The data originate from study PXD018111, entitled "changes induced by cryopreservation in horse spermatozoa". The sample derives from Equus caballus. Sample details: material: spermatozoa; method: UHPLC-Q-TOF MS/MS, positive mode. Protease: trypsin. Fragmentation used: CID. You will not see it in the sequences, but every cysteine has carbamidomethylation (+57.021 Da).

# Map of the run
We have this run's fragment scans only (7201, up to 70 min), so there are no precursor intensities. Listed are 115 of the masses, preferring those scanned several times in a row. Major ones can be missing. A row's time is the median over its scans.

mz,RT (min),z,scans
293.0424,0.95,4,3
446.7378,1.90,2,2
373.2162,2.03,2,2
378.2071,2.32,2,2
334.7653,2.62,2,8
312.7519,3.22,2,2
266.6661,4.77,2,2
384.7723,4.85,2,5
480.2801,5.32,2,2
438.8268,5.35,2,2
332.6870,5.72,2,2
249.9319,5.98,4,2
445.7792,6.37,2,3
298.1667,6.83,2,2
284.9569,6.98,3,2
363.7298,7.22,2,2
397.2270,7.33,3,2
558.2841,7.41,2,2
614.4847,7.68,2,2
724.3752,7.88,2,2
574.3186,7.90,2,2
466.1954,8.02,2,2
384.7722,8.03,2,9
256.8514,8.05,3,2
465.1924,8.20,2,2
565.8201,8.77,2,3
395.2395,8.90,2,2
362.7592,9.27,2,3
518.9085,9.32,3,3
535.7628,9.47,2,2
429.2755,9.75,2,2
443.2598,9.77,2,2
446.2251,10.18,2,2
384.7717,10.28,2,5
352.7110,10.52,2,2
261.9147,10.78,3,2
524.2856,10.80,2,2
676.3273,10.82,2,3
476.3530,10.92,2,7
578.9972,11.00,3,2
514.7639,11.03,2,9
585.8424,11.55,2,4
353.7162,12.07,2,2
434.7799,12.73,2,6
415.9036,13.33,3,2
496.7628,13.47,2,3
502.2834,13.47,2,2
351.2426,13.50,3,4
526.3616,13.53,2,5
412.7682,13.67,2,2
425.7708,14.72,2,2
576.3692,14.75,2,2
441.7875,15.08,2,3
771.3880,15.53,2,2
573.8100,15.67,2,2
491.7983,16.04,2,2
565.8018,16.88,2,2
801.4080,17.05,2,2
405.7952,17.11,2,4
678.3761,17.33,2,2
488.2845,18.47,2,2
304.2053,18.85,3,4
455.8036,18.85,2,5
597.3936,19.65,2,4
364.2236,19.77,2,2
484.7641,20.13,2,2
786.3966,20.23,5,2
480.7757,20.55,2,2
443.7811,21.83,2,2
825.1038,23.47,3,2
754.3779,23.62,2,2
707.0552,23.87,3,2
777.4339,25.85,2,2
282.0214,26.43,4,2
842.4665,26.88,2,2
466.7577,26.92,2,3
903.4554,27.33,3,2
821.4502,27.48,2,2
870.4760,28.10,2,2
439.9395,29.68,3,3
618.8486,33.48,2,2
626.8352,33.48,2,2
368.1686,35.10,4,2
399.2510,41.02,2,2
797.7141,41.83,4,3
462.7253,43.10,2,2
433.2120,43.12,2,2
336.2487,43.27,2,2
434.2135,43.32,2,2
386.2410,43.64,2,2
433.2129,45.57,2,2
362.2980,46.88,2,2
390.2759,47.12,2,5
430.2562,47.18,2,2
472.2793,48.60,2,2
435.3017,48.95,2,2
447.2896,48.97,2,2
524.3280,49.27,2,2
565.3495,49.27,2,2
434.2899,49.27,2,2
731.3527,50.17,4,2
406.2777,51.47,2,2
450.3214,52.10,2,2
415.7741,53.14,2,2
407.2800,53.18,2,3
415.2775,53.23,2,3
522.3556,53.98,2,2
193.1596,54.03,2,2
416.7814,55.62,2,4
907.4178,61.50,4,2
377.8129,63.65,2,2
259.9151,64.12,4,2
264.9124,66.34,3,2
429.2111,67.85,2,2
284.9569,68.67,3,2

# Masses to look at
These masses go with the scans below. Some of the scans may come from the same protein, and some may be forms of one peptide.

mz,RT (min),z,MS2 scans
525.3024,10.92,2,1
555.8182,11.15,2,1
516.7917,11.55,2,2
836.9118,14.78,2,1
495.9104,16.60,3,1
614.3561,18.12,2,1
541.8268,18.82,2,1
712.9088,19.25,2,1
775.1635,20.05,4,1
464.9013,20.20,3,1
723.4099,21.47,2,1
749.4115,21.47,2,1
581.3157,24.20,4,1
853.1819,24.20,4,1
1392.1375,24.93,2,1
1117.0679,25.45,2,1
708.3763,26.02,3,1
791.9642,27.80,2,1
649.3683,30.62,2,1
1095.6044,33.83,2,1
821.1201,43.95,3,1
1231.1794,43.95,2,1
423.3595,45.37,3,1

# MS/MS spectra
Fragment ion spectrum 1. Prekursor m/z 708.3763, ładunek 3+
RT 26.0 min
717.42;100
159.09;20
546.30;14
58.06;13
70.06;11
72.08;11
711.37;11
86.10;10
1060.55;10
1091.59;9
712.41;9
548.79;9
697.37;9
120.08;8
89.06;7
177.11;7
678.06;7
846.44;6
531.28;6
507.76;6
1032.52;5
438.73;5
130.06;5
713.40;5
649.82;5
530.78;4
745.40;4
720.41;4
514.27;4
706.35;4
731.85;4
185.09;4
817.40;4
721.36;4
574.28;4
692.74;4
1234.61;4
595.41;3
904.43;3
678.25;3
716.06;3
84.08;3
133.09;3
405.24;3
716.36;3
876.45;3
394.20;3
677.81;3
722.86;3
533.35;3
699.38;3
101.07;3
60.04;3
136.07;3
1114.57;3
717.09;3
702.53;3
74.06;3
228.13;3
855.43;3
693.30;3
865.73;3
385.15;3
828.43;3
Candidate: RPGVYTATWPYLNWIASK
Estimated probability: 0.45
Alternatives: other (0.55)
Protein: Acrosin (ACR, F6ZRT9), if the peptide is right
Fragment matches:
717.42;100 "?"
159.09;20 "W immonium"
546.30;14 "y_9++"
58.06;13 "?"
70.06;11 "P immonium"
72.08;11 "V immonium"
711.37;11 "?"
86.10;10 "L/I immonium"
1060.55;10 "?"
1091.59;9 "y_9+"
712.41;9 "?"
548.79;9 "?"
697.37;9 "?"
120.08;8 "?"
89.06;7 "?"
177.11;7 "?"
678.06;7 "?"
846.44;6 "b_8+"
531.28;6 "?"
507.76;6 "b_9-H2O++"
1032.52;5 "b_9+"
438.73;5 "?"
130.06;5 "?"
713.40;5 "?"
649.82;5 "?"
530.78;4 "?"
745.40;4 "b_7+"
720.41;4 "?"
514.27;4 "?"
706.35;4 "?"
731.85;4 "?"
185.09;4 "?"
817.40;4 "?"
721.36;4 "?"
574.28;4 "?"
692.74;4 "?"
1234.61;4 "?"
595.41;3 "?"
904.43;3 "?"
678.25;3 "?"
716.06;3 "?"
84.08;3 "K-NH3 immonium"
133.09;3 "?"
405.24;3 "?"
716.36;3 "?"
876.45;3 "?"
394.20;3 "?"
677.81;3 "?"
722.86;3 "?"
533.35;3 "?"
699.38;3 "?"
101.07;3 "?"
60.04;3 "S immonium"
136.07;3 "Y immonium"
1114.57;3 "?"
717.09;3 "?"
702.53;3 "?"
74.06;3 "?"
228.13;3 "?"
855.43;3 "?"
693.30;3 "?"
865.73;3 "?"
385.15;3 "?"
828.43;3 "b_8-H2O+"

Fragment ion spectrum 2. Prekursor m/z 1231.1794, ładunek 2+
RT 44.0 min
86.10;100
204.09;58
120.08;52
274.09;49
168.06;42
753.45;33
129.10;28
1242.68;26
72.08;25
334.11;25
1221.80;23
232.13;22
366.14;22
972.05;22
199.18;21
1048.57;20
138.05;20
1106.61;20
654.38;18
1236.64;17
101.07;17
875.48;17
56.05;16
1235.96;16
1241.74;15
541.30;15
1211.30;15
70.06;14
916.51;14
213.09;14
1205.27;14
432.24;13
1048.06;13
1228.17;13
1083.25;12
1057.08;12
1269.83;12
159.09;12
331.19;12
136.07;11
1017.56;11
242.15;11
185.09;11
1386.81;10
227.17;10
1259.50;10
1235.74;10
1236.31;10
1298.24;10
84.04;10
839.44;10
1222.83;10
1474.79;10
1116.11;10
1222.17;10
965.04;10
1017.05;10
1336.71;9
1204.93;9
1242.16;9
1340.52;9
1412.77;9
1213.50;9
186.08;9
Candidate: ADIQLLVYTIDDLIDKLSTVVN
Estimated probability: 0.90
Alternatives: none
Protein: Palmitoyl-protein thioesterase ABHD10, mitochondrial (ABHD10, F6ZNA7)
Fragment matches:
86.10;100 "L/I immonium"
204.09;58 "?"
120.08;52 "?"
274.09;49 "?"
168.06;42 "?"
753.45;33 "b_7+"
129.10;28 "?"
1242.68;26 "?"
72.08;25 "V immonium"
334.11;25 "?"
1221.80;23 "?"
232.13;22 "y_2+"
366.14;22 "?"
972.05;22 "b_17++"
199.18;21 "?"
1048.57;20 "?"
138.05;20 "?"
1106.61;20 "b_20-H2O++"
654.38;18 "b_6+"
1236.64;17 "?"
101.07;17 "Q immonium"
875.48;17 "y_8+"
56.05;16 "?"
1235.96;16 "?"
1241.74;15 "?"
541.30;15 "b_5+"
1211.30;15 "?"
70.06;14 "?"
916.51;14 "b_8+"
213.09;14 "?"
1205.27;14 "?"
432.24;13 "y_4+"
1048.06;13 "?"
1228.17;13 "?"
1083.25;12 "?"
1057.08;12 "b_19-H2O++"
1269.83;12 "?"
159.09;12 "?"
331.19;12 "y_3+"
136.07;11 "Y immonium"
1017.56;11 "b_9+"
242.15;11 "?"
185.09;11 "?"
1386.81;10 "?"
227.17;10 "?"
1259.50;10 "?"
1235.74;10 "?"
1236.31;10 "?"
1298.24;10 "?"
84.04;10 "Q-NH3 immonium"
839.44;10 "?"
1222.83;10 "?"
1474.79;10 "?"
1116.11;10 "?"
1222.17;10 "prec-H2O++"
965.04;10 "?"
1017.05;10 "?"
1336.71;9 "?"
1204.93;9 "?"
1242.16;9 "?"
1340.52;9 "?"
1412.77;9 "?"
1213.50;9 "?"
186.08;9 "?"

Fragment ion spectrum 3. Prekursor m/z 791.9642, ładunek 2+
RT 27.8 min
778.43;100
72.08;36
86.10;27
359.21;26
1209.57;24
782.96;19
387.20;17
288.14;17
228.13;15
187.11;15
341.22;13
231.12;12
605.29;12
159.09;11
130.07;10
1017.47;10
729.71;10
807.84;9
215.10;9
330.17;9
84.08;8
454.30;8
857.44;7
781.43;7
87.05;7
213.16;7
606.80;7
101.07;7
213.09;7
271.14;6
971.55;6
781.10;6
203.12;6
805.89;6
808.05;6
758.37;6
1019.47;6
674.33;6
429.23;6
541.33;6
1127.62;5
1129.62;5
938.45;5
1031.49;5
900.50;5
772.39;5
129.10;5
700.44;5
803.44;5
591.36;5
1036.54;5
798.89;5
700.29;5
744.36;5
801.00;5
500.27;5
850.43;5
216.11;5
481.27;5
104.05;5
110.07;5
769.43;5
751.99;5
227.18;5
Candidate: QVLLSAAEAAEVILR
Estimated probability: 0.98
Alternatives: none
Protein: T-complex protein 1 subunit beta (CCT2, A0A3Q2GXR2)
Fragment matches:
778.43;100 "?"
72.08;36 "V immonium"
86.10;27 "L/I immonium"
359.21;26 "?"
1209.57;24 "?"
782.96;19 "prec-H2O++"
387.20;17 "?"
288.14;17 "?"
228.13;15 "b_2+"
187.11;15 "?"
341.22;13 "b_3+"
231.12;12 "?"
605.29;12 "?"
159.09;11 "?"
130.07;10 "?"
1017.47;10 "?"
729.71;10 "?"
807.84;9 "?"
215.10;9 "?"
330.17;9 "?"
84.08;8 "?"
454.30;8 "b_4+"
857.44;7 "?"
781.43;7 "?"
87.05;7 "?"
213.16;7 "?"
606.80;7 "?"
101.07;7 "a_1+"
213.09;7 "?"
271.14;6 "?"
971.55;6 "y_9+"
781.10;6 "?"
203.12;6 "?"
805.89;6 "?"
808.05;6 "?"
758.37;6 "?"
1019.47;6 "?"
674.33;6 "?"
429.23;6 "?"
541.33;6 "b_5+"
1127.62;5 "?"
1129.62;5 "y_11+"
938.45;5 "?"
1031.49;5 "?"
900.50;5 "y_8+"
772.39;5 "?"
129.10;5 "?"
700.44;5 "y_6+"
803.44;5 "?"
591.36;5 "?"
1036.54;5 "?"
798.89;5 "?"
700.29;5 "?"
744.36;5 "?"
801.00;5 "?"
500.27;5 "?"
850.43;5 "?"
216.11;5 "?"
481.27;5 "?"
104.05;5 "?"
110.07;5 "?"
769.43;5 "?"
751.99;5 "?"
227.18;5 "?"

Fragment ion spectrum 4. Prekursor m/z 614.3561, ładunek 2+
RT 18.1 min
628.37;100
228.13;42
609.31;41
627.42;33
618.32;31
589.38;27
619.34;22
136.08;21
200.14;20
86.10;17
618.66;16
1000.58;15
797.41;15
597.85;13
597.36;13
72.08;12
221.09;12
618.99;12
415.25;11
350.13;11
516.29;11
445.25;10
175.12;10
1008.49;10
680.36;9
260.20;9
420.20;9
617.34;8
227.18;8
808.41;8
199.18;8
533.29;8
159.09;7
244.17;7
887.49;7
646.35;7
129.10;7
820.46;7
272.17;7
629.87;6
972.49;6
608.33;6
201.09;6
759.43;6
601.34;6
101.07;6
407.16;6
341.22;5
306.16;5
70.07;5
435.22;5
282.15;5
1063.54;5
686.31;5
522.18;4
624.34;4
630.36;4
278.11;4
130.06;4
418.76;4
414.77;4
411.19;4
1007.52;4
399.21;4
Candidate: VQLQLQTELR
Estimated probability: 0.99
Alternatives: none
Protein: Coiled-coil domain containing 136 (CCDC136, F6QKD5)
Fragment matches:
628.37;100 "?"
228.13;42 "b_2+"
609.31;41 "?"
627.42;33 "?"
618.32;31 "?"
589.38;27 "?"
619.34;22 "?"
136.08;21 "?"
200.14;20 "a_2+"
86.10;17 "L/I immonium"
618.66;16 "?"
1000.58;15 "y_8+"
797.41;15 "?"
597.85;13 "?"
597.36;13 "?"
72.08;12 "V immonium"
221.09;12 "?"
618.99;12 "?"
415.25;11 "?"
350.13;11 "?"
516.29;11 "?"
445.25;10 "?"
175.12;10 "y_1+"
1008.49;10 "?"
680.36;9 "?"
260.20;9 "?"
420.20;9 "?"
617.34;8 "?"
227.18;8 "?"
808.41;8 "?"
199.18;8 "?"
533.29;8 "?"
159.09;7 "?"
244.17;7 "?"
887.49;7 "y_7+"
646.35;7 "y_5+"
129.10;7 "?"
820.46;7 "?"
272.17;7 "?"
629.87;6 "?"
972.49;6 "?"
608.33;6 "?"
201.09;6 "?"
759.43;6 "y_6+"
601.34;6 "?"
101.07;6 "Q immonium"
407.16;6 "?"
341.22;5 "b_3+"
306.16;5 "?"
70.07;5 "?"
435.22;5 "?"
282.15;5 "?"
1063.54;5 "?"
686.31;5 "?"
522.18;4 "?"
624.34;4 "?"
630.36;4 "?"
278.11;4 "?"
130.06;4 "?"
418.76;4 "?"
414.77;4 "?"
411.19;4 "?"
1007.52;4 "?"
399.21;4 "?"

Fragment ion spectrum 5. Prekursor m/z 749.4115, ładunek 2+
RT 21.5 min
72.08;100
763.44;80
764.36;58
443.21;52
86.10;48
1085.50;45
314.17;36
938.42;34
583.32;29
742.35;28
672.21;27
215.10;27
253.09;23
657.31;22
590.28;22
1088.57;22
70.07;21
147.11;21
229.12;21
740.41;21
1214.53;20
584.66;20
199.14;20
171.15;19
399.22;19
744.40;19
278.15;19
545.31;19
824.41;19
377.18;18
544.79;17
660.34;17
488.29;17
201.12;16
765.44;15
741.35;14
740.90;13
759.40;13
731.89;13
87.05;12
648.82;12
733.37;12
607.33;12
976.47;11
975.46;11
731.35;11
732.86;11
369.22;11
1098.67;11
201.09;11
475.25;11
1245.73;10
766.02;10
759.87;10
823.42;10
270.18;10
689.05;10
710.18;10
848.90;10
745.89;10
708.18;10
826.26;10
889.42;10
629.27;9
Candidate: DHFTQLAVQAVLR
Estimated probability: 0.85
Alternatives: other (0.15)
Protein: T-complex protein 1 subunit beta (CCT2, A0A3Q2GXR2)
Fragment matches:
72.08;100 "V immonium"
763.44;80 "?"
764.36;58 "?"
443.21;52 "?"
86.10;48 "L/I immonium"
1085.50;45 "?"
314.17;36 "?"
938.42;34 "?"
583.32;29 "?"
742.35;28 "b_6+"
672.21;27 "?"
215.10;27 "?"
253.09;23 "b_2+"
657.31;22 "?"
590.28;22 "?"
1088.57;22 "?"
70.07;21 "?"
147.11;21 "?"
229.12;21 "?"
740.41;21 "prec-H2O++"
1214.53;20 "?"
584.66;20 "?"
199.14;20 "?"
171.15;19 "?"
399.22;19 "?"
744.40;19 "?"
278.15;19 "?"
545.31;19 "?"
824.41;19 "?"
377.18;18 "?"
544.79;17 "?"
660.34;17 "?"
488.29;17 "?"
201.12;16 "?"
765.44;15 "?"
741.35;14 "?"
740.90;13 "prec-NH3++"
759.40;13 "?"
731.89;13 "?"
87.05;12 "?"
648.82;12 "?"
733.37;12 "?"
607.33;12 "?"
976.47;11 "?"
975.46;11 "?"
731.35;11 "?"
732.86;11 "?"
369.22;11 "?"
1098.67;11 "y_10+"
201.09;11 "?"
475.25;11 "?"
1245.73;10 "y_11+"
766.02;10 "?"
759.87;10 "?"
823.42;10 "?"
270.18;10 "?"
689.05;10 "?"
710.18;10 "?"
848.90;10 "?"
745.89;10 "?"
708.18;10 "?"
826.26;10 "?"
889.42;10 "?"
629.27;9 "b_5+"

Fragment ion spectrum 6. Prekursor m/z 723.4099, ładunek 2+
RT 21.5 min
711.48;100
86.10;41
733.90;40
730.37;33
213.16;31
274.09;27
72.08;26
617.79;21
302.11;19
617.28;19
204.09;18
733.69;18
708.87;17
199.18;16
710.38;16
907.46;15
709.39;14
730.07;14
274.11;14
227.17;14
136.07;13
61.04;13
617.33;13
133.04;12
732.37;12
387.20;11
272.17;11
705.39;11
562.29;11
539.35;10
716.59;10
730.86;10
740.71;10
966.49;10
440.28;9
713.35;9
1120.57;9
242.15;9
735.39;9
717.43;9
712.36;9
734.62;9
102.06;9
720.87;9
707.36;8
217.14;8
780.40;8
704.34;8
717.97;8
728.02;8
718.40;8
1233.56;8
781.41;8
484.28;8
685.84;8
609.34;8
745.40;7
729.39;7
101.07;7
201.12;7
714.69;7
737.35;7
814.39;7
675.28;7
Candidate: IVLNVYGGLVENR
Estimated probability: 0.90
Alternatives: none
Protein: EF-hand domain-containing family member C2 (EFHC2, A0A3Q2IC36)
Fragment matches:
711.48;100 "?"
86.10;41 "L/I immonium"
733.90;40 "?"
730.37;33 "?"
213.16;31 "b_2+"
274.09;27 "?"
72.08;26 "V immonium"
617.79;21 "?"
302.11;19 "?"
617.28;19 "?"
204.09;18 "?"
733.69;18 "?"
708.87;17 "?"
199.18;16 "?"
710.38;16 "?"
907.46;15 "y_8+"
709.39;14 "?"
730.07;14 "?"
274.11;14 "?"
227.17;14 "?"
136.07;13 "Y immonium"
61.04;13 "?"
617.33;13 "y_11++"
133.04;12 "?"
732.37;12 "?"
387.20;11 "?"
272.17;11 "?"
705.39;11 "?"
562.29;11 "?"
539.35;10 "b_5+"
716.59;10 "?"
730.86;10 "?"
740.71;10 "?"
966.49;10 "?"
440.28;9 "b_4+"
713.35;9 "?"
1120.57;9 "y_10+"
242.15;9 "?"
735.39;9 "?"
717.43;9 "?"
712.36;9 "?"
734.62;9 "?"
102.06;9 "E immonium"
720.87;9 "?"
707.36;8 "?"
217.14;8 "?"
780.40;8 "?"
704.34;8 "?"
717.97;8 "?"
728.02;8 "?"
718.40;8 "?"
1233.56;8 "?"
781.41;8 "?"
484.28;8 "?"
685.84;8 "?"
609.34;8 "?"
745.40;7 "?"
729.39;7 "?"
101.07;7 "?"
201.12;7 "?"
714.69;7 "?"
737.35;7 "?"
814.39;7 "?"
675.28;7 "?"

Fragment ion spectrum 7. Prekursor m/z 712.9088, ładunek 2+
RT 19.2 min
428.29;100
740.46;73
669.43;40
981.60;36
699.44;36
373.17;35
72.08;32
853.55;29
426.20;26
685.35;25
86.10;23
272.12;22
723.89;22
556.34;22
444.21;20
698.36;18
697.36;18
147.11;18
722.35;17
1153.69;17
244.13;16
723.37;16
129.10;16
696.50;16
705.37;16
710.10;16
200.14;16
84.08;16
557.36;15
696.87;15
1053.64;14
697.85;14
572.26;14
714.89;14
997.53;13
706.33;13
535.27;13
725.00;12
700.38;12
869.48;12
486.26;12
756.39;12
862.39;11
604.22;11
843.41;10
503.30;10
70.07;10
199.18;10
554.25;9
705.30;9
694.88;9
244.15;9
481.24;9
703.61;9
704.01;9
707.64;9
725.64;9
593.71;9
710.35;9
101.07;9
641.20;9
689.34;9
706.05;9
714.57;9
Candidate: GDVTAQIALQPALK
Estimated probability: 0.99
Alternatives: none
Protein: Superoxide dismutase [Mn], mitochondrial (SOD2, Q9XS41)
Fragment matches:
428.29;100 "y_4+"
740.46;73 "y_7+"
669.43;40 "y_6+"
981.60;36 "y_9+"
699.44;36 "?"
373.17;35 "b_4+"
72.08;32 "V immonium"
853.55;29 "y_8+"
426.20;26 "b_5-H2O+"
685.35;25 "b_7+"
86.10;23 "L/I immonium"
272.12;22 "b_3+"
723.89;22 "?"
556.34;22 "y_5+"
444.21;20 "b_5+"
698.36;18 "?"
697.36;18 "?"
147.11;18 "y_1+"
722.35;17 "?"
1153.69;17 "y_11+"
244.13;16 "a_3+"
723.37;16 "?"
129.10;16 "y_1-H2O+"
696.50;16 "?"
705.37;16 "?"
710.10;16 "?"
200.14;16 "?"
84.08;16 "K-NH3 immonium"
557.36;15 "?"
696.87;15 "?"
1053.64;14 "?"
697.85;14 "?"
572.26;14 "b_6+"
714.89;14 "?"
997.53;13 "b_10+"
706.33;13 "?"
535.27;13 "?"
725.00;12 "?"
700.38;12 "?"
869.48;12 "b_9+"
486.26;12 "?"
756.39;12 "b_8+"
862.39;11 "?"
604.22;11 "?"
843.41;10 "?"
503.30;10 "?"
70.07;10 "P immonium"
199.18;10 "?"
554.25;9 "b_6-H2O+"
705.30;9 "?"
694.88;9 "?"
244.15;9 "?"
481.24;9 "?"
703.61;9 "?"
704.01;9 "?"
707.64;9 "?"
725.64;9 "?"
593.71;9 "?"
710.35;9 "?"
101.07;9 "?"
641.20;9 "?"
689.34;9 "?"
706.05;9 "?"
714.57;9 "?"

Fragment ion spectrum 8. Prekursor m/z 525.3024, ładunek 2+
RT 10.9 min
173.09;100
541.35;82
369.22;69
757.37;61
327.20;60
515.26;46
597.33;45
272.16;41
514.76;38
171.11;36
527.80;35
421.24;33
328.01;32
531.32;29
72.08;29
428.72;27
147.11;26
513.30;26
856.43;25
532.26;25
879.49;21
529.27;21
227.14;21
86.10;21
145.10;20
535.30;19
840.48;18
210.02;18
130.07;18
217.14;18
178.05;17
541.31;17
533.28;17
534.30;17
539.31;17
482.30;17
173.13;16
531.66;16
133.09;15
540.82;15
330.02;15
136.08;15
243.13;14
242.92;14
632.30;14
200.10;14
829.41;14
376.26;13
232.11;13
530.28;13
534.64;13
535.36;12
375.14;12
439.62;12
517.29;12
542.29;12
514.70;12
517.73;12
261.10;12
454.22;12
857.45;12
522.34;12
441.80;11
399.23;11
Candidate: GLTVFKQEK
Estimated probability: 0.75
Alternatives: other (0.25)
Protein: Vesicle-associated membrane protein-associated protein A (VAPA, A0A3Q2H6V0), if the peptide is right
Fragment matches:
173.09;100 "?"
541.35;82 "?"
369.22;69 "?"
757.37;61 "?"
327.20;60 "?"
515.26;46 "?"
597.33;45 "?"
272.16;41 "b_3+"
514.76;38 "?"
171.11;36 "b_2+"
527.80;35 "?"
421.24;33 "?"
328.01;32 "?"
531.32;29 "?"
72.08;29 "V immonium"
428.72;27 "?"
147.11;26 "y_1+"
513.30;26 "?"
856.43;25 "?"
532.26;25 "?"
879.49;21 "y_7+"
529.27;21 "?"
227.14;21 "?"
86.10;21 "L/I immonium"
145.10;20 "?"
535.30;19 "?"
840.48;18 "?"
210.02;18 "?"
130.07;18 "?"
217.14;18 "?"
178.05;17 "?"
541.31;17 "?"
533.28;17 "?"
534.30;17 "?"
539.31;17 "?"
482.30;17 "?"
173.13;16 "?"
531.66;16 "?"
133.09;15 "?"
540.82;15 "?"
330.02;15 "?"
136.08;15 "?"
243.13;14 "?"
242.92;14 "?"
632.30;14 "?"
200.10;14 "?"
829.41;14 "?"
376.26;13 "?"
232.11;13 "?"
530.28;13 "?"
534.64;13 "?"
535.36;12 "?"
375.14;12 "?"
439.62;12 "?"
517.29;12 "?"
542.29;12 "?"
514.70;12 "?"
517.73;12 "?"
261.10;12 "?"
454.22;12 "?"
857.45;12 "?"
522.34;12 "?"
441.80;11 "?"
399.23;11 "?"

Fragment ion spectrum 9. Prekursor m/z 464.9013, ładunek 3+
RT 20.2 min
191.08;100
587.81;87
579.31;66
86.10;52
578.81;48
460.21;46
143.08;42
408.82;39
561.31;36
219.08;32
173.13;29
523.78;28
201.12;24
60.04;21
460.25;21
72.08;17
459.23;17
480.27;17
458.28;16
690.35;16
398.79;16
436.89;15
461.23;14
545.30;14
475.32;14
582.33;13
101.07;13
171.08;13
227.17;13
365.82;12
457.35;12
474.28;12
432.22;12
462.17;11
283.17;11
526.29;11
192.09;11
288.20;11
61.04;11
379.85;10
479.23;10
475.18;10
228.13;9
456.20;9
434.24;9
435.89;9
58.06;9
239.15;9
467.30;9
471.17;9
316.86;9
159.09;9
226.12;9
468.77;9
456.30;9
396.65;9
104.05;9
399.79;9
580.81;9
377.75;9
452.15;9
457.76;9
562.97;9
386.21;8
Candidate: SMQDKLESWLR
Estimated probability: 0.99
Alternatives: none
Protein: Mitochondria-eating protein (SPATA18, A0A3Q2GWW7)
Fragment matches:
191.08;100 "a_2+"
587.81;87 "y_9++"
579.31;66 "y_9-H2O++ isotope"
86.10;52 "L/I immonium"
578.81;48 "y_9-H2O++"
460.21;46 "b_8++"
143.08;42 "?"
408.82;39 "?"
561.31;36 "y_4+"
219.08;32 "b_2+"
173.13;29 "?"
523.78;28 "y_8++"
201.12;24 "?"
60.04;21 "a_1+"
460.25;21 "?"
72.08;17 "?"
459.23;17 "prec-NH3+++"
480.27;17 "?"
458.28;16 "?"
690.35;16 "y_5+"
398.79;16 "?"
436.89;15 "?"
461.23;14 "?"
545.30;14 "?"
475.32;14 "?"
582.33;13 "?"
101.07;13 "Q immonium"
171.08;13 "?"
227.17;13 "?"
365.82;12 "?"
457.35;12 "?"
474.28;12 "?"
432.22;12 "?"
462.17;11 "b_4+"
283.17;11 "?"
526.29;11 "?"
192.09;11 "a_2+ isotope"
288.20;11 "y_2+"
61.04;11 "?"
379.85;10 "?"
479.23;10 "?"
475.18;10 "?"
228.13;9 "?"
456.20;9 "?"
434.24;9 "?"
435.89;9 "y_10+++"
58.06;9 "?"
239.15;9 "?"
467.30;9 "?"
471.17;9 "?"
316.86;9 "?"
159.09;9 "W immonium"
226.12;9 "?"
468.77;9 "?"
456.30;9 "?"
396.65;9 "?"
104.05;9 "M immonium"
399.79;9 "?"
580.81;9 "?"
377.75;9 "?"
452.15;9 "?"
457.76;9 "y_7-NH3++"
562.97;9 "?"
386.21;8 "?"

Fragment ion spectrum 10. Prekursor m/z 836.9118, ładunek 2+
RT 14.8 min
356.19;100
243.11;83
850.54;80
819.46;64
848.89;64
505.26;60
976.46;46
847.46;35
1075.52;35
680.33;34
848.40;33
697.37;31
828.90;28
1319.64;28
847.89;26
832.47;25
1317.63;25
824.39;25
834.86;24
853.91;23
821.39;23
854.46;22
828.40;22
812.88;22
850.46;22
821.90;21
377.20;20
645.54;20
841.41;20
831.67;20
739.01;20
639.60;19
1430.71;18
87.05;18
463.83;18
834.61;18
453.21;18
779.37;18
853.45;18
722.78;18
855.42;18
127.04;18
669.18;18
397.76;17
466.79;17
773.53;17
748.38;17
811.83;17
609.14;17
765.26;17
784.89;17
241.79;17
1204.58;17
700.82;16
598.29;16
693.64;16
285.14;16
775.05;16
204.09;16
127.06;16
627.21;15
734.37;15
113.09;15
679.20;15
Candidate: NQLNQVQDDLGATEK
Estimated probability: 0.99
Alternatives: none
Protein: Mitochondria-eating protein (SPATA18, A0A3Q2GWW7)
Fragment matches:
356.19;100 "b_3+"
243.11;83 "b_2+"
850.54;80 "?"
819.46;64 "?"
848.89;64 "?"
505.26;60 "y_5+"
976.46;46 "y_9+"
847.46;35 "?"
1075.52;35 "y_10+"
680.33;34 "b_6-NH3+"
848.40;33 "y_8+"
697.37;31 "b_6+"
828.90;28 "?"
1319.64;28 "?"
847.89;26 "?"
832.47;25 "?"
1317.63;25 "y_12+"
824.39;25 "?"
834.86;24 "?"
853.91;23 "?"
821.39;23 "?"
854.46;22 "?"
828.40;22 "?"
812.88;22 "?"
850.46;22 "?"
821.90;21 "?"
377.20;20 "y_3+"
645.54;20 "?"
841.41;20 "?"
831.67;20 "?"
739.01;20 "?"
639.60;19 "?"
1430.71;18 "y_13+"
87.05;18 "a_1+"
463.83;18 "?"
834.61;18 "?"
453.21;18 "b_4-NH3+"
779.37;18 "?"
853.45;18 "?"
722.78;18 "?"
855.42;18 "?"
127.04;18 "?"
669.18;18 "?"
397.76;17 "?"
466.79;17 "?"
773.53;17 "?"
748.38;17 "?"
811.83;17 "?"
609.14;17 "?"
765.26;17 "?"
784.89;17 "?"
241.79;17 "?"
1204.58;17 "?"
700.82;16 "?"
598.29;16 "b_5+"
693.64;16 "?"
285.14;16 "?"
775.05;16 "?"
204.09;16 "?"
127.06;16 "?"
627.21;15 "?"
734.37;15 "?"
113.09;15 "?"
679.20;15 "?"

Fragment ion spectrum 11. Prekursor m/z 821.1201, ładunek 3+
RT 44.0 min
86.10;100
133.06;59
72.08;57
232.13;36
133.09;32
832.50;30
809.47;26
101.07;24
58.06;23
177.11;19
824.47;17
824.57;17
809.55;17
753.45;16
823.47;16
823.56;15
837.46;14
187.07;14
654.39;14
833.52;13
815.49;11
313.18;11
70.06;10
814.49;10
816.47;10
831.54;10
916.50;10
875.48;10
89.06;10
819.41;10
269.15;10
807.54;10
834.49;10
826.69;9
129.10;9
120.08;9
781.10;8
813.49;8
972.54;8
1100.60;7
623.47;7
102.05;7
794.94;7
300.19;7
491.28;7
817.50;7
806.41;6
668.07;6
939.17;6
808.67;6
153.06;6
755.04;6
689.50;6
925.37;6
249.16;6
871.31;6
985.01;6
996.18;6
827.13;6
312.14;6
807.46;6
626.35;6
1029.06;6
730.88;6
The same neutral mass as scan 2, in a different charge state and at about the same time. The peaks in common include scan 2's b_6+, b_7+, b_8+, y_2+ and y_8+.
Candidate: ADIQLLVYTIDDLIDKLSTVVN
Estimated probability: 0.90
Alternatives: none
Protein: Palmitoyl-protein thioesterase ABHD10, mitochondrial (ABHD10, F6ZNA7)
Fragment matches:
86.10;100 "L/I immonium"
133.06;59 "y_1+"
72.08;57 "V immonium"
232.13;36 "y_2+"
133.09;32 "?"
832.50;30 "?"
809.47;26 "?"
101.07;24 "Q immonium"
58.06;23 "?"
177.11;19 "?"
824.47;17 "?"
824.57;17 "?"
809.55;17 "?"
753.45;16 "b_7+"
823.47;16 "?"
823.56;15 "?"
837.46;14 "?"
187.07;14 "b_2+"
654.39;14 "b_6+"
833.52;13 "?"
815.49;11 "?"
313.18;11 "?"
70.06;10 "?"
814.49;10 "?"
816.47;10 "?"
831.54;10 "?"
916.50;10 "b_8+"
875.48;10 "y_8+"
89.06;10 "?"
819.41;10 "?"
269.15;10 "?"
807.54;10 "?"
834.49;10 "?"
826.69;9 "?"
129.10;9 "?"
120.08;9 "?"
781.10;8 "?"
813.49;8 "?"
972.54;8 "?"
1100.60;7 "?"
623.47;7 "?"
102.05;7 "?"
794.94;7 "?"
300.19;7 "int TVV"
491.28;7 "?"
817.50;7 "?"
806.41;6 "?"
668.07;6 "?"
939.17;6 "?"
808.67;6 "?"
153.06;6 "?"
755.04;6 "?"
689.50;6 "?"
925.37;6 "?"
249.16;6 "?"
871.31;6 "?"
985.01;6 "?"
996.18;6 "?"
827.13;6 "?"
312.14;6 "?"
807.46;6 "?"
626.35;6 "?"
1029.06;6 "?"
730.88;6 "?"

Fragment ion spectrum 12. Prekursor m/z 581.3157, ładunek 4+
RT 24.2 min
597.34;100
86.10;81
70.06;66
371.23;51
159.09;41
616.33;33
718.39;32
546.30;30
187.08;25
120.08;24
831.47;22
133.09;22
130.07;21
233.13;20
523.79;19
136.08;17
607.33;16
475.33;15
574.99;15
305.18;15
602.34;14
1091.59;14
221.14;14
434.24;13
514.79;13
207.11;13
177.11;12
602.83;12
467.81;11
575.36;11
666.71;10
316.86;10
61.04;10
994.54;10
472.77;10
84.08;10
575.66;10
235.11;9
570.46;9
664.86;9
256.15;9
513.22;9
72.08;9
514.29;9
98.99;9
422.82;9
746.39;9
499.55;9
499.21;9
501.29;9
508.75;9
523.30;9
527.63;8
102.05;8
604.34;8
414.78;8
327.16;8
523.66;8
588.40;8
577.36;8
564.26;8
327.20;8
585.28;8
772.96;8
Candidate: AKRPGVYTATWPYLNWIASK
Estimated probability: 0.90
Alternatives: none
Protein: Acrosin (ACR, F6ZRT9)
Fragment matches:
597.34;100 "?"
86.10;81 "L/I immonium"
70.06;66 "P immonium"
371.23;51 "?"
159.09;41 "W immonium"
616.33;33 "b_11++"
718.39;32 "y_6+"
546.30;30 "y_9++"
187.08;25 "?"
120.08;24 "?"
831.47;22 "y_7+"
133.09;22 "?"
130.07;21 "?"
233.13;20 "?"
523.79;19 "?"
136.08;17 "Y immonium"
607.33;16 "b_11-H2O++"
475.33;15 "?"
574.99;15 "?"
305.18;15 "y_3+"
602.34;14 "?"
1091.59;14 "y_9+"
221.14;14 "?"
434.24;13 "?"
514.79;13 "?"
207.11;13 "?"
177.11;12 "?"
602.83;12 "?"
467.81;11 "?"
575.36;11 "?"
666.71;10 "?"
316.86;10 "?"
61.04;10 "?"
994.54;10 "y_8+"
472.77;10 "b_9++"
84.08;10 "?"
575.66;10 "?"
235.11;9 "?"
570.46;9 "?"
664.86;9 "b_12++"
256.15;9 "?"
513.22;9 "?"
72.08;9 "V immonium"
514.29;9 "b_10-H2O++"
98.99;9 "?"
422.82;9 "?"
746.39;9 "b_13++"
499.55;9 "?"
499.21;9 "?"
501.29;9 "?"
508.75;9 "?"
523.30;9 "b_10++"
527.63;8 "?"
102.05;8 "?"
604.34;8 "y_5+"
414.78;8 "?"
327.16;8 "?"
523.66;8 "?"
588.40;8 "?"
577.36;8 "?"
564.26;8 "?"
327.20;8 "?"
585.28;8 "?"
772.96;8 "?"

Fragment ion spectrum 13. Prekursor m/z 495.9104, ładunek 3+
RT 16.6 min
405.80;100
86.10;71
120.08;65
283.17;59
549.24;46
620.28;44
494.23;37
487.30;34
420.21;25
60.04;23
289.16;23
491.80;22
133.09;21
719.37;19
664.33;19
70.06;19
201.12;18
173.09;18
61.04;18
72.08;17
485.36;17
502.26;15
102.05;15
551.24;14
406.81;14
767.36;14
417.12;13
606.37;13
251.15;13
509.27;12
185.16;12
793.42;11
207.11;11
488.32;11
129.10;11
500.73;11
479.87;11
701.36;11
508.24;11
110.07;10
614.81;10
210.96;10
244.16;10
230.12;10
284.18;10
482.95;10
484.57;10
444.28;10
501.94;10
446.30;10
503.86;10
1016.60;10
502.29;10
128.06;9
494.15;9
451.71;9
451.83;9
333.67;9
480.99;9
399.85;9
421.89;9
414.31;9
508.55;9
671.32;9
Candidate: IKFNESFAEMNR
Estimated probability: 0.90
Alternatives: none
Protein: Cytochrome c oxidase subunit 4 isoform 1, mitochondrial (COX4I1, F6ZKC8)
Fragment matches:
405.80;100 "?"
86.10;71 "L/I immonium"
120.08;65 "F immonium"
283.17;59 "?"
549.24;46 "y_4+"
620.28;44 "y_5+"
494.23;37 "?"
487.30;34 "?"
420.21;25 "?"
60.04;23 "?"
289.16;23 "y_2+"
491.80;22 "?"
133.09;21 "?"
719.37;19 "b_6+"
664.33;19 "?"
70.06;19 "?"
201.12;18 "?"
173.09;18 "?"
61.04;18 "?"
72.08;17 "?"
485.36;17 "?"
502.26;15 "?"
102.05;15 "E immonium"
551.24;14 "?"
406.81;14 "?"
767.36;14 "y_6+"
417.12;13 "?"
606.37;13 "?"
251.15;13 "?"
509.27;12 "?"
185.16;12 "?"
793.42;11 "?"
207.11;11 "?"
488.32;11 "?"
129.10;11 "?"
500.73;11 "?"
479.87;11 "?"
701.36;11 "b_6-H2O+"
508.24;11 "?"
110.07;10 "?"
614.81;10 "?"
210.96;10 "?"
244.16;10 "?"
230.12;10 "?"
284.18;10 "?"
482.95;10 "?"
484.57;10 "?"
444.28;10 "?"
501.94;10 "?"
446.30;10 "?"
503.86;10 "?"
1016.60;10 "?"
502.29;10 "?"
128.06;9 "?"
494.15;9 "?"
451.71;9 "?"
451.83;9 "?"
333.67;9 "?"
480.99;9 "?"
399.85;9 "?"
421.89;9 "?"
414.31;9 "?"
508.55;9 "?"
671.32;9 "?"

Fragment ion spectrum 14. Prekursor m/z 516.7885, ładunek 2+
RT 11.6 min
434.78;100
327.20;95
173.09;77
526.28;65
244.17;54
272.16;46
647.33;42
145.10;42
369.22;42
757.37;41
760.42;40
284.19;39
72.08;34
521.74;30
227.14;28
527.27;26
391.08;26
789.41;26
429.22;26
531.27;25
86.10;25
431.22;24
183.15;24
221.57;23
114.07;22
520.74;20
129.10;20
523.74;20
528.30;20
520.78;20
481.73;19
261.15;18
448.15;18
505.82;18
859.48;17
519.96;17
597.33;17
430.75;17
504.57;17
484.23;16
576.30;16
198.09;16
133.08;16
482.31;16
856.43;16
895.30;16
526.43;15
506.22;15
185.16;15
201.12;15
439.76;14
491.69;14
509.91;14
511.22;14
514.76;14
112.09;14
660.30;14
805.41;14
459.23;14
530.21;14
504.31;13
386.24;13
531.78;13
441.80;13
Candidate: TAVLASVENK as its M+1 isotope
Estimated probability: 0.98
Alternatives: none
Protein: Isopropylmalate dehydrogenase-like domain-containing protein (LOC102148971, A0A9L0TBQ5)
Fragment matches:
434.78;100 "?"
327.20;95 "?"
173.09;77 "b_2+"
526.28;65 "?"
244.17;54 "a_3+"
272.16;46 "b_3+"
647.33;42 "y_6+"
145.10;42 "a_2+"
369.22;42 "?"
757.37;41 "?"
760.42;40 "y_7+"
284.19;39 "?"
72.08;34 "V immonium"
521.74;30 "?"
227.14;28 "?"
527.27;26 "?"
391.08;26 "?"
789.41;26 "?"
429.22;26 "?"
531.27;25 "?"
86.10;25 "L/I immonium"
431.22;24 "?"
183.15;24 "?"
221.57;23 "?"
114.07;22 "?"
520.74;20 "?"
129.10;20 "y_1-H2O+"
523.74;20 "?"
528.30;20 "?"
520.78;20 "?"
481.73;19 "?"
261.15;18 "y_2+"
448.15;18 "?"
505.82;18 "?"
859.48;17 "y_8+"
519.96;17 "?"
597.33;17 "?"
430.75;17 "?"
504.57;17 "?"
484.23;16 "?"
576.30;16 "y_5+"
198.09;16 "?"
133.08;16 "?"
482.31;16 "?"
856.43;16 "?"
895.30;16 "?"
526.43;15 "?"
506.22;15 "?"
185.16;15 "?"
201.12;15 "?"
439.76;14 "?"
491.69;14 "?"
509.91;14 "?"
511.22;14 "?"
514.76;14 "?"
112.09;14 "?"
660.30;14 "?"
805.41;14 "?"
459.23;14 "?"
530.21;14 "?"
504.31;13 "?"
386.24;13 "?"
531.78;13 "?"
441.80;13 "?"

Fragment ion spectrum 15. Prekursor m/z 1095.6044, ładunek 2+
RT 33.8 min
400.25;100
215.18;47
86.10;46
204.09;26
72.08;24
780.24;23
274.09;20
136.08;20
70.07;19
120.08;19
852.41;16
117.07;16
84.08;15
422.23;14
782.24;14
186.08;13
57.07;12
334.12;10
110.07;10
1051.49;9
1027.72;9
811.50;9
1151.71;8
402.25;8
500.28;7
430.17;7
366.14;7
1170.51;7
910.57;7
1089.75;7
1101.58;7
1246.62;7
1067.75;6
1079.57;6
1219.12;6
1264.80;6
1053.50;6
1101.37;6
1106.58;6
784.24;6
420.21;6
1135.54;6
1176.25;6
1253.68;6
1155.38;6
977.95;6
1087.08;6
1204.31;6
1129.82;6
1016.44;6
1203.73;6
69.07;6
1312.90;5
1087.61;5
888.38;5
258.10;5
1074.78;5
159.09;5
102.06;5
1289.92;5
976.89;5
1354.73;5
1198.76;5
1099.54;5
Candidate: WNETFTFIIQVPELALIR
Estimated probability: 0.90
Alternatives: none
Protein: Phosphoinositide phospholipase C (PLCZ1, A0A0B4KE72)
Fragment matches:
400.25;100 "?"
215.18;47 "?"
86.10;46 "L/I immonium"
204.09;26 "?"
72.08;24 "V immonium"
780.24;23 "?"
274.09;20 "?"
136.08;20 "?"
70.07;19 "P immonium"
120.08;19 "F immonium"
852.41;16 "?"
117.07;16 "?"
84.08;15 "?"
422.23;14 "?"
782.24;14 "?"
186.08;13 "?"
57.07;12 "?"
334.12;10 "?"
110.07;10 "?"
1051.49;9 "?"
1027.72;9 "?"
811.50;9 "y_7+"
1151.71;8 "y_10+"
402.25;8 "?"
500.28;7 "?"
430.17;7 "b_3+"
366.14;7 "?"
1170.51;7 "?"
910.57;7 "y_8+"
1089.75;7 "?"
1101.58;7 "?"
1246.62;7 "?"
1067.75;6 "?"
1079.57;6 "?"
1219.12;6 "?"
1264.80;6 "y_11+"
1053.50;6 "?"
1101.37;6 "?"
1106.58;6 "?"
784.24;6 "?"
420.21;6 "?"
1135.54;6 "b_9-NH3+"
1176.25;6 "?"
1253.68;6 "?"
1155.38;6 "?"
977.95;6 "?"
1087.08;6 "prec-NH3++"
1204.31;6 "?"
1129.82;6 "?"
1016.44;6 "?"
1203.73;6 "?"
69.07;6 "?"
1312.90;5 "?"
1087.61;5 "?"
888.38;5 "?"
258.10;5 "?"
1074.78;5 "?"
159.09;5 "W immonium"
102.06;5 "E immonium"
1289.92;5 "?"
976.89;5 "?"
1354.73;5 "?"
1198.76;5 "?"
1099.54;5 "?"

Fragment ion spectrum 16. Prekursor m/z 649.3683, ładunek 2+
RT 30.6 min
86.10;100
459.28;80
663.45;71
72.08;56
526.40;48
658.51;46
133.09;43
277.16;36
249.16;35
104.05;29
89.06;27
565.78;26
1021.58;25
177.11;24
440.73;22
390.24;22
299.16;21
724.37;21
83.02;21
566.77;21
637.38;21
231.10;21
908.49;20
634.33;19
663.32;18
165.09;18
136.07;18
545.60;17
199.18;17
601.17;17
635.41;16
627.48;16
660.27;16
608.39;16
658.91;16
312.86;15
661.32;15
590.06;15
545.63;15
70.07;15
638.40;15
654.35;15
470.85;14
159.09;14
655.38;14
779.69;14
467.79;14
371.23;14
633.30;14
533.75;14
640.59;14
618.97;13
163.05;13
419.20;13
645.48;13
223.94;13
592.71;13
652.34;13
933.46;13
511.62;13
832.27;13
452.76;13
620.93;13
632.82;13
Candidate: YLILAEMFGLK
Estimated probability: 0.85
Alternatives: other (0.15)
Protein: BTB domain-containing protein (LOC100066986, F7A6Z7)
Fragment matches:
86.10;100 "L/I immonium"
459.28;80 "?"
663.45;71 "?"
72.08;56 "?"
526.40;48 "?"
658.51;46 "?"
133.09;43 "?"
277.16;36 "b_2+"
249.16;35 "a_2+"
104.05;29 "M immonium"
89.06;27 "?"
565.78;26 "?"
1021.58;25 "y_9+"
177.11;24 "?"
440.73;22 "?"
390.24;22 "b_3+"
299.16;21 "?"
724.37;21 "y_6+"
83.02;21 "?"
566.77;21 "?"
637.38;21 "?"
231.10;21 "?"
908.49;20 "y_8+"
634.33;19 "?"
663.32;18 "?"
165.09;18 "?"
136.07;18 "Y immonium"
545.60;17 "?"
199.18;17 "?"
601.17;17 "?"
635.41;16 "?"
627.48;16 "?"
660.27;16 "?"
608.39;16 "?"
658.91;16 "?"
312.86;15 "?"
661.32;15 "?"
590.06;15 "?"
545.63;15 "?"
70.07;15 "?"
638.40;15 "?"
654.35;15 "?"
470.85;14 "?"
159.09;14 "?"
655.38;14 "?"
779.69;14 "?"
467.79;14 "?"
371.23;14 "?"
633.30;14 "?"
533.75;14 "?"
640.59;14 "?"
618.97;13 "?"
163.05;13 "?"
419.20;13 "?"
645.48;13 "?"
223.94;13 "?"
592.71;13 "?"
652.34;13 "?"
933.46;13 "?"
511.62;13 "?"
832.27;13 "?"
452.76;13 "?"
620.93;13 "?"
632.82;13 "?"

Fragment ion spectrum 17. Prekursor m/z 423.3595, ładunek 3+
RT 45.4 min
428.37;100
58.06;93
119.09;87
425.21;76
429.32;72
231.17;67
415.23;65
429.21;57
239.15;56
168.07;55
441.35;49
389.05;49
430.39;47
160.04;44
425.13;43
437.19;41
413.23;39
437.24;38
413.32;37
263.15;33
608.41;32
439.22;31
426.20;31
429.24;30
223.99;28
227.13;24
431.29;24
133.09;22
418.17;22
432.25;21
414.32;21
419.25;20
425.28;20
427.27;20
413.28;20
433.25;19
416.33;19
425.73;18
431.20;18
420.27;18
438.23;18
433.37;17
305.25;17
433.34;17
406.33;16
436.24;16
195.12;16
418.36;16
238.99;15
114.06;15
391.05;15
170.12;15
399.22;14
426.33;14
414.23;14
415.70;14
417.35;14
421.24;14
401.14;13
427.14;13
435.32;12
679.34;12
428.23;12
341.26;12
Candidate: no peptide assigned

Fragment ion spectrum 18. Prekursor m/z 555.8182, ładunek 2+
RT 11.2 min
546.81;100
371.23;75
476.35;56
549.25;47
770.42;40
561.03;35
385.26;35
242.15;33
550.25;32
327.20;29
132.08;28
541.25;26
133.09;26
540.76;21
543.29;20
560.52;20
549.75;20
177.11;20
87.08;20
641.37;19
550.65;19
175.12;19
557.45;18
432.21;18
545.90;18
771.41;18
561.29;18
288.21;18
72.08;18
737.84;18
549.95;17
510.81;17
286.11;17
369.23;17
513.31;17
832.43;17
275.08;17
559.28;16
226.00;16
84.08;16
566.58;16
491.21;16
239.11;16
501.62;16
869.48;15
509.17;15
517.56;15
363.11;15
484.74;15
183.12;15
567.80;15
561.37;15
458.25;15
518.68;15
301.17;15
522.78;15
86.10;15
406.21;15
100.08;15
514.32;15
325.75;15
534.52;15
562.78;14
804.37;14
Candidate: QLVEQQPIR
Estimated probability: 0.99
Alternatives: none
Protein: Radial spoke head 6 homolog A (RSPH6A, A0A5F5PIM7)
Fragment matches:
546.81;100 "prec-H2O++"
371.23;75 "?"
476.35;56 "?"
549.25;47 "?"
770.42;40 "y_6+"
561.03;35 "?"
385.26;35 "y_3+"
242.15;33 "b_2+"
550.25;32 "?"
327.20;29 "?"
132.08;28 "?"
541.25;26 "?"
133.09;26 "?"
540.76;21 "?"
543.29;20 "?"
560.52;20 "?"
549.75;20 "?"
177.11;20 "?"
87.08;20 "?"
641.37;19 "y_5+"
550.65;19 "?"
175.12;19 "y_1+"
557.45;18 "?"
432.21;18 "?"
545.90;18 "?"
771.41;18 "?"
561.29;18 "?"
288.21;18 "y_2+"
72.08;18 "V immonium"
737.84;18 "?"
549.95;17 "?"
510.81;17 "?"
286.11;17 "?"
369.23;17 "?"
513.31;17 "y_4+"
832.43;17 "?"
275.08;17 "?"
559.28;16 "?"
226.00;16 "?"
84.08;16 "?"
566.58;16 "?"
491.21;16 "?"
239.11;16 "?"
501.62;16 "?"
869.48;15 "y_7+"
509.17;15 "?"
517.56;15 "?"
363.11;15 "?"
484.74;15 "?"
183.12;15 "?"
567.80;15 "?"
561.37;15 "?"
458.25;15 "?"
518.68;15 "?"
301.17;15 "?"
522.78;15 "?"
86.10;15 "L/I immonium"
406.21;15 "?"
100.08;15 "?"
514.32;15 "?"
325.75;15 "?"
534.52;15 "?"
562.78;14 "?"
804.37;14 "?"

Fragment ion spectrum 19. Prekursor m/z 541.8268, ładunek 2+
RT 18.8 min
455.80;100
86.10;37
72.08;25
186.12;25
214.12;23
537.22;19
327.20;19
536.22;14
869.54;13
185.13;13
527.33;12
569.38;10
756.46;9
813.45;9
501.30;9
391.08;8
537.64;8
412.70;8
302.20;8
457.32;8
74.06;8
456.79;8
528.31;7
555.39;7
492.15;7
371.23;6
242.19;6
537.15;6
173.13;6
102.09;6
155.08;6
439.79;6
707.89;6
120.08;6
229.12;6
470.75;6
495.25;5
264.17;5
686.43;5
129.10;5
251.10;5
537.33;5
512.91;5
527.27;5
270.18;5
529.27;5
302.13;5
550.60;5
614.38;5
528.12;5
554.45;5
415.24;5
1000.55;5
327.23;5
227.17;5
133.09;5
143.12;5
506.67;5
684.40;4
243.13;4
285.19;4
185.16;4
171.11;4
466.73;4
Candidate: NVLAAISPAVK
Estimated probability: 0.90
Alternatives: none
Protein: BTB domain-containing protein (LOC100066986, F7A6Z7)
Fragment matches:
455.80;100 "?"
86.10;37 "L/I immonium"
72.08;25 "V immonium"
186.12;25 "a_2+"
214.12;23 "b_2+"
537.22;19 "?"
327.20;19 "b_3+"
536.22;14 "?"
869.54;13 "y_9+"
185.13;13 "?"
527.33;12 "?"
569.38;10 "?"
756.46;9 "y_8+"
813.45;9 "?"
501.30;9 "y_5+"
391.08;8 "?"
537.64;8 "?"
412.70;8 "?"
302.20;8 "?"
457.32;8 "?"
74.06;8 "?"
456.79;8 "?"
528.31;7 "?"
555.39;7 "?"
492.15;7 "?"
371.23;6 "?"
242.19;6 "?"
537.15;6 "?"
173.13;6 "?"
102.09;6 "?"
155.08;6 "?"
439.79;6 "?"
707.89;6 "?"
120.08;6 "?"
229.12;6 "?"
470.75;6 "?"
495.25;5 "?"
264.17;5 "?"
686.43;5 "?"
129.10;5 "y_1-H2O+"
251.10;5 "?"
537.33;5 "?"
512.91;5 "?"
527.27;5 "?"
270.18;5 "?"
529.27;5 "?"
302.13;5 "?"
550.60;5 "?"
614.38;5 "y_6+"
528.12;5 "?"
554.45;5 "?"
415.24;5 "?"
1000.55;5 "?"
327.23;5 "?"
227.17;5 "?"
133.09;5 "?"
143.12;5 "?"
506.67;5 "?"
684.40;4 "?"
243.13;4 "?"
285.19;4 "?"
185.16;4 "?"
171.11;4 "?"
466.73;4 "?"

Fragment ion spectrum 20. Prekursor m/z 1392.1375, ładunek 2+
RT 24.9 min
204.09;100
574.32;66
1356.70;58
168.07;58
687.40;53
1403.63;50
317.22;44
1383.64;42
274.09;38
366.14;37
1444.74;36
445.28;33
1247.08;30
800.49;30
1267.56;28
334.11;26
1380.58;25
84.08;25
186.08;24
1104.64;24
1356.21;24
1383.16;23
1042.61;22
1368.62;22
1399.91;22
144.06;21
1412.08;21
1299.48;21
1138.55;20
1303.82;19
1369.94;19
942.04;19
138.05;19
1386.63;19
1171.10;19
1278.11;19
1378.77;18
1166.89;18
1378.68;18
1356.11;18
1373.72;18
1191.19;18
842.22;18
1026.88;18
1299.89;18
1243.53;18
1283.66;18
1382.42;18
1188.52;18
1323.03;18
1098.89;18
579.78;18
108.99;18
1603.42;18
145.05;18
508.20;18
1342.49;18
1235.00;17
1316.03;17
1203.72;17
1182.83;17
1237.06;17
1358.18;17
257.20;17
Candidate: EYNTNSCDQNLNQCLELIEQVAK
Estimated probability: 0.90
Alternatives: none
Protein: Mitochondria-eating protein (SPATA18, A0A3Q2GWW7)
Fragment matches:
204.09;100 "?"
574.32;66 "y_5+"
1356.70;58 "?"
168.07;58 "?"
687.40;53 "y_6+"
1403.63;50 "?"
317.22;44 "y_3+"
1383.64;42 "prec-NH3++"
274.09;38 "?"
366.14;37 "?"
1444.74;36 "y_12+"
445.28;33 "y_4+"
1247.08;30 "?"
800.49;30 "y_7+"
1267.56;28 "?"
334.11;26 "?"
1380.58;25 "?"
84.08;25 "K-NH3 immonium"
186.08;24 "?"
1104.64;24 "?"
1356.21;24 "?"
1383.16;23 "?"
1042.61;22 "y_9+"
1368.62;22 "?"
1399.91;22 "?"
144.06;21 "?"
1412.08;21 "?"
1299.48;21 "?"
1138.55;20 "y_19++"
1303.82;19 "?"
1369.94;19 "?"
942.04;19 "?"
138.05;19 "?"
1386.63;19 "?"
1171.10;19 "?"
1278.11;19 "?"
1378.77;18 "?"
1166.89;18 "?"
1378.68;18 "?"
1356.11;18 "?"
1373.72;18 "?"
1191.19;18 "?"
842.22;18 "?"
1026.88;18 "?"
1299.89;18 "?"
1243.53;18 "?"
1283.66;18 "?"
1382.42;18 "?"
1188.52;18 "?"
1323.03;18 "?"
1098.89;18 "?"
579.78;18 "?"
108.99;18 "?"
1603.42;18 "?"
145.05;18 "?"
508.20;18 "b_4+"
1342.49;18 "?"
1235.00;17 "?"
1316.03;17 "?"
1203.72;17 "?"
1182.83;17 "?"
1237.06;17 "y_21-H2O++"
1358.18;17 "?"
257.20;17 "?"

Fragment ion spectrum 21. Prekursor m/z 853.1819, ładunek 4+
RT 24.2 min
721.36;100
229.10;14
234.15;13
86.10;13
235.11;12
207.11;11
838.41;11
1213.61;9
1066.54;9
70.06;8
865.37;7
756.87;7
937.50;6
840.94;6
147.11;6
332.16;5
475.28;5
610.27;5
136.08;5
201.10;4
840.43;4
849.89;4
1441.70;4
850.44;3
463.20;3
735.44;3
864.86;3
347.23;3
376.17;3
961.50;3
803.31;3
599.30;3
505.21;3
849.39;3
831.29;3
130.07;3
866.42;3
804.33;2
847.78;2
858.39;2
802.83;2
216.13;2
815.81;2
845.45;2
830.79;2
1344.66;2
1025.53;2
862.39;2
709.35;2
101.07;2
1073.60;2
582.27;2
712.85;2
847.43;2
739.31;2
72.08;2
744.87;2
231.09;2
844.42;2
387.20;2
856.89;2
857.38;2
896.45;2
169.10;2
Candidate: KHSLPDLQYDYGALEPYINAQIMQLHHSK
Estimated probability: 0.85
Alternatives: other (0.15)
Protein: Superoxide dismutase [Mn], mitochondrial (SOD2, Q9XS41)
Fragment matches:
721.36;100 "?"
229.10;14 "?"
234.15;13 "y_2+"
86.10;13 "L/I immonium"
235.11;12 "?"
207.11;11 "?"
838.41;11 "?"
1213.61;9 "?"
1066.54;9 "?"
70.06;8 "P immonium"
865.37;7 "?"
756.87;7 "?"
937.50;6 "?"
840.94;6 "y_14++ isotope"
147.11;6 "y_1+"
332.16;5 "?"
475.28;5 "?"
610.27;5 "?"
136.08;5 "Y immonium"
201.10;4 "?"
840.43;4 "y_14++"
849.89;4 "?"
1441.70;4 "?"
850.44;3 "?"
463.20;3 "?"
735.44;3 "?"
864.86;3 "?"
347.23;3 "?"
376.17;3 "?"
961.50;3 "y_16++"
803.31;3 "?"
599.30;3 "b_10++"
505.21;3 "?"
849.39;3 "?"
831.29;3 "?"
130.07;3 "?"
866.42;3 "?"
804.33;2 "?"
847.78;2 "?"
858.39;2 "?"
802.83;2 "?"
216.13;2 "y_2-H2O+"
815.81;2 "?"
845.45;2 "?"
830.79;2 "?"
1344.66;2 "?"
1025.53;2 "y_18++"
862.39;2 "?"
709.35;2 "b_12++"
101.07;2 "Q immonium"
1073.60;2 "?"
582.27;2 "?"
712.85;2 "?"
847.43;2 "?"
739.31;2 "?"
72.08;2 "?"
744.87;2 "b_13++"
231.09;2 "?"
844.42;2 "?"
387.20;2 "?"
856.89;2 "?"
857.38;2 "?"
896.45;2 "y_15-NH3++"
169.10;2 "?"

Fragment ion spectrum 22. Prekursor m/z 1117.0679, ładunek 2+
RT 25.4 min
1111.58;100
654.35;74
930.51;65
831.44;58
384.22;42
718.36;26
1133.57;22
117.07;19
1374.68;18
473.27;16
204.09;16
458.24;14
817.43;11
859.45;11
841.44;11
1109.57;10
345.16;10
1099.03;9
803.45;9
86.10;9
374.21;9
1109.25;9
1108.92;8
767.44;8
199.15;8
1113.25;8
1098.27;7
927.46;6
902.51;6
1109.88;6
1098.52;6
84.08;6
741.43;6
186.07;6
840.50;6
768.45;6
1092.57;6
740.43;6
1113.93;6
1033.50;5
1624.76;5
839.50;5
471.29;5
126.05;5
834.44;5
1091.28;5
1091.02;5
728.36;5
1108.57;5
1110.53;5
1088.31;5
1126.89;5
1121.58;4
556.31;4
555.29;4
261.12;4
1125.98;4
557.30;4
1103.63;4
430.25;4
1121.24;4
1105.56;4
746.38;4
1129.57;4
Candidate: LDAPVISYPPFPGNEANYLR
Estimated probability: 0.60
Alternatives: other (0.40)
Protein: Radial spoke head 6 homolog A (RSPH6A, A0A5F5PIM7), if the peptide is right
Fragment matches:
1111.58;100 "?"
654.35;74 "?"
930.51;65 "?"
831.44;58 "?"
384.22;42 "?"
718.36;26 "?"
1133.57;22 "?"
117.07;19 "?"
1374.68;18 "y_12+"
473.27;16 "?"
204.09;16 "?"
458.24;14 "?"
817.43;11 "?"
859.45;11 "b_8+"
841.44;11 "b_8-H2O+"
1109.57;10 "?"
345.16;10 "?"
1099.03;9 "?"
803.45;9 "?"
86.10;9 "L/I immonium"
374.21;9 "?"
1109.25;9 "?"
1108.92;8 "?"
767.44;8 "?"
199.15;8 "?"
1113.25;8 "?"
1098.27;7 "?"
927.46;6 "?"
902.51;6 "?"
1109.88;6 "?"
1098.52;6 "?"
84.08;6 "?"
741.43;6 "?"
186.07;6 "?"
840.50;6 "?"
768.45;6 "?"
1092.57;6 "?"
740.43;6 "?"
1113.93;6 "?"
1033.50;5 "y_9+"
1624.76;5 "y_14+"
839.50;5 "?"
471.29;5 "?"
126.05;5 "?"
834.44;5 "?"
1091.28;5 "?"
1091.02;5 "?"
728.36;5 "?"
1108.57;5 "prec-NH3++"
1110.53;5 "?"
1088.31;5 "?"
1126.89;5 "?"
1121.58;4 "?"
556.31;4 "?"
555.29;4 "?"
261.12;4 "?"
1125.98;4 "?"
557.30;4 "?"
1103.63;4 "?"
430.25;4 "?"
1121.24;4 "?"
1105.56;4 "?"
746.38;4 "?"
1129.57;4 "?"

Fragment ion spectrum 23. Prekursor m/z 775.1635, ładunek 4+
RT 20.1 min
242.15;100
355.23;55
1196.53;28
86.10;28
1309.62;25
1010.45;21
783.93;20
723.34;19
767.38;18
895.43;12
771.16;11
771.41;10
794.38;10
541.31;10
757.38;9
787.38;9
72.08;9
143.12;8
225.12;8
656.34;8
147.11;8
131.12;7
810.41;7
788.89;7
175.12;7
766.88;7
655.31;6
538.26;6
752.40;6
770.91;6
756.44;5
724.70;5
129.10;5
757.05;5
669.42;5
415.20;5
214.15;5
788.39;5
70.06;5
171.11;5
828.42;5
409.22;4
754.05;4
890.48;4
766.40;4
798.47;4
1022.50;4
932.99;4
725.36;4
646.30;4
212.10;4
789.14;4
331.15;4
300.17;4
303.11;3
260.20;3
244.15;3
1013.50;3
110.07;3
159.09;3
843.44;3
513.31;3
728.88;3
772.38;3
Candidate: AVCVLKGDGPVHGVIHFEQQQEGGPVVLK
Estimated probability: 0.90
Alternatives: none
Protein: Superoxide dismutase [Cu-Zn] (SOD1, P00443)
Fragment matches:
242.15;100 "?"
355.23;55 "?"
1196.53;28 "?"
86.10;28 "L/I immonium"
1309.62;25 "?"
1010.45;21 "?"
783.93;20 "?"
723.34;19 "?"
767.38;18 "b_21+++"
895.43;12 "?"
771.16;11 "prec-NH3++++ isotope"
771.41;10 "prec-NH3++++ 2nd isotope"
794.38;10 "?"
541.31;10 "?"
757.38;9 "?"
787.38;9 "?"
72.08;9 "V immonium"
143.12;8 "a_2+"
225.12;8 "?"
656.34;8 "y_12++"
147.11;8 "y_1+"
131.12;7 "?"
810.41;7 "b_22+++"
788.89;7 "?"
175.12;7 "?"
766.88;7 "?"
655.31;6 "?"
538.26;6 "?"
752.40;6 "y_21+++"
770.91;6 "prec-NH3++++"
756.44;5 "?"
724.70;5 "b_20+++"
129.10;5 "y_1-H2O+"
757.05;5 "?"
669.42;5 "y_7+"
415.20;5 "?"
214.15;5 "?"
788.39;5 "?"
70.06;5 "P immonium"
171.11;5 "b_2+"
828.42;5 "?"
409.22;4 "?"
754.05;4 "?"
890.48;4 "?"
766.40;4 "?"
798.47;4 "y_8+"
1022.50;4 "?"
932.99;4 "y_17++"
725.36;4 "?"
646.30;4 "?"
212.10;4 "int GGP"
789.14;4 "?"
331.15;4 "b_3+"
300.17;4 "?"
303.11;3 "?"
260.20;3 "y_2+"
244.15;3 "?"
1013.50;3 "?"
110.07;3 "H immonium"
159.09;3 "?"
843.44;3 "b_8+"
513.31;3 "?"
728.88;3 "?"
772.38;3 "?"

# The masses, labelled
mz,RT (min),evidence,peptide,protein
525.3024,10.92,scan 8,GLTVFKQEK (uncertain),"VAPA, if the peptide is right"
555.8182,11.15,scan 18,QLVEQQPIR,RSPH6A
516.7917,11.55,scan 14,TAVLASVENK as its M+1 isotope,Isopropylmalate dehydrogenase-like domain-containing protein (A0A9L0TBQ5)
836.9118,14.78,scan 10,NQLNQVQDDLGATEK,SPATA18
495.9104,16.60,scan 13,IKFNESFAEMNR,COX4I1
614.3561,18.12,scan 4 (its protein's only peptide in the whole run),VQLQLQTELR,CCDC136 (rests on one peptide)
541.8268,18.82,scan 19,NVLAAISPAVK,BTB domain-containing protein (F7A6Z7)
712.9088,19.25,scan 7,GDVTAQIALQPALK,SOD2
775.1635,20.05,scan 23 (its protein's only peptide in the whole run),AVCVLKGDGPVHGVIHFEQQQEGGPVVLK,SOD1 (rests on one peptide)
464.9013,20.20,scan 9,SMQDKLESWLR,SPATA18
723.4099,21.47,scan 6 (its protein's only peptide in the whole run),IVLNVYGGLVENR,EFHC2 (rests on one peptide)
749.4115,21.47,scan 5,DHFTQLAVQAVLR,CCT2
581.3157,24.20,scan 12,AKRPGVYTATWPYLNWIASK,ACR
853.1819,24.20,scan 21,KHSLPDLQYDYGALEPYINAQIMQLHHSK,SOD2
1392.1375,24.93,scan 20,EYNTNSCDQNLNQCLELIEQVAK,SPATA18
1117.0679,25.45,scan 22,LDAPVISYPPFPGNEANYLR (uncertain),"RSPH6A, if the peptide is right"
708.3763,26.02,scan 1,RPGVYTATWPYLNWIASK (only a guess),"ACR, if the peptide is right"
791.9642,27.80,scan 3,QVLLSAAEAAEVILR,CCT2
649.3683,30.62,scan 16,YLILAEMFGLK,BTB domain-containing protein (F7A6Z7)
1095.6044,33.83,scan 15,WNETFTFIIQVPELALIR,PLCZ1
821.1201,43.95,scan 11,ADIQLLVYTIDDLIDKLSTVVN,ABHD10
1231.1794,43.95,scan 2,ADIQLLVYTIDDLIDKLSTVVN,ABHD10
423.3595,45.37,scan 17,unknown,-

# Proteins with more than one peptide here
- Scans 3 and 5: 2 peptides of T-complex protein 1 subunit beta (CCT2, A0A3Q2GXR2). These scans cover residues 177-189 and 502-516 of its 538 residues.
- Scans 7 and 21: 2 peptides of Superoxide dismutase [Mn], mitochondrial (SOD2, Q9XS41). These scans cover residues 25-53 and 76-89 of its 222 residues.
- Scans 9, 10 and 20: 3 peptides of Mitochondria-eating protein (SPATA18, A0A3Q2GWW7). These scans cover residues 16-49 and 133-147 of its 557 residues.
- Scans 16 and 19: 2 peptides of BTB domain-containing protein (LOC100066986, F7A6Z7). These scans cover residues 44-54 and 136-146 of its 590 residues.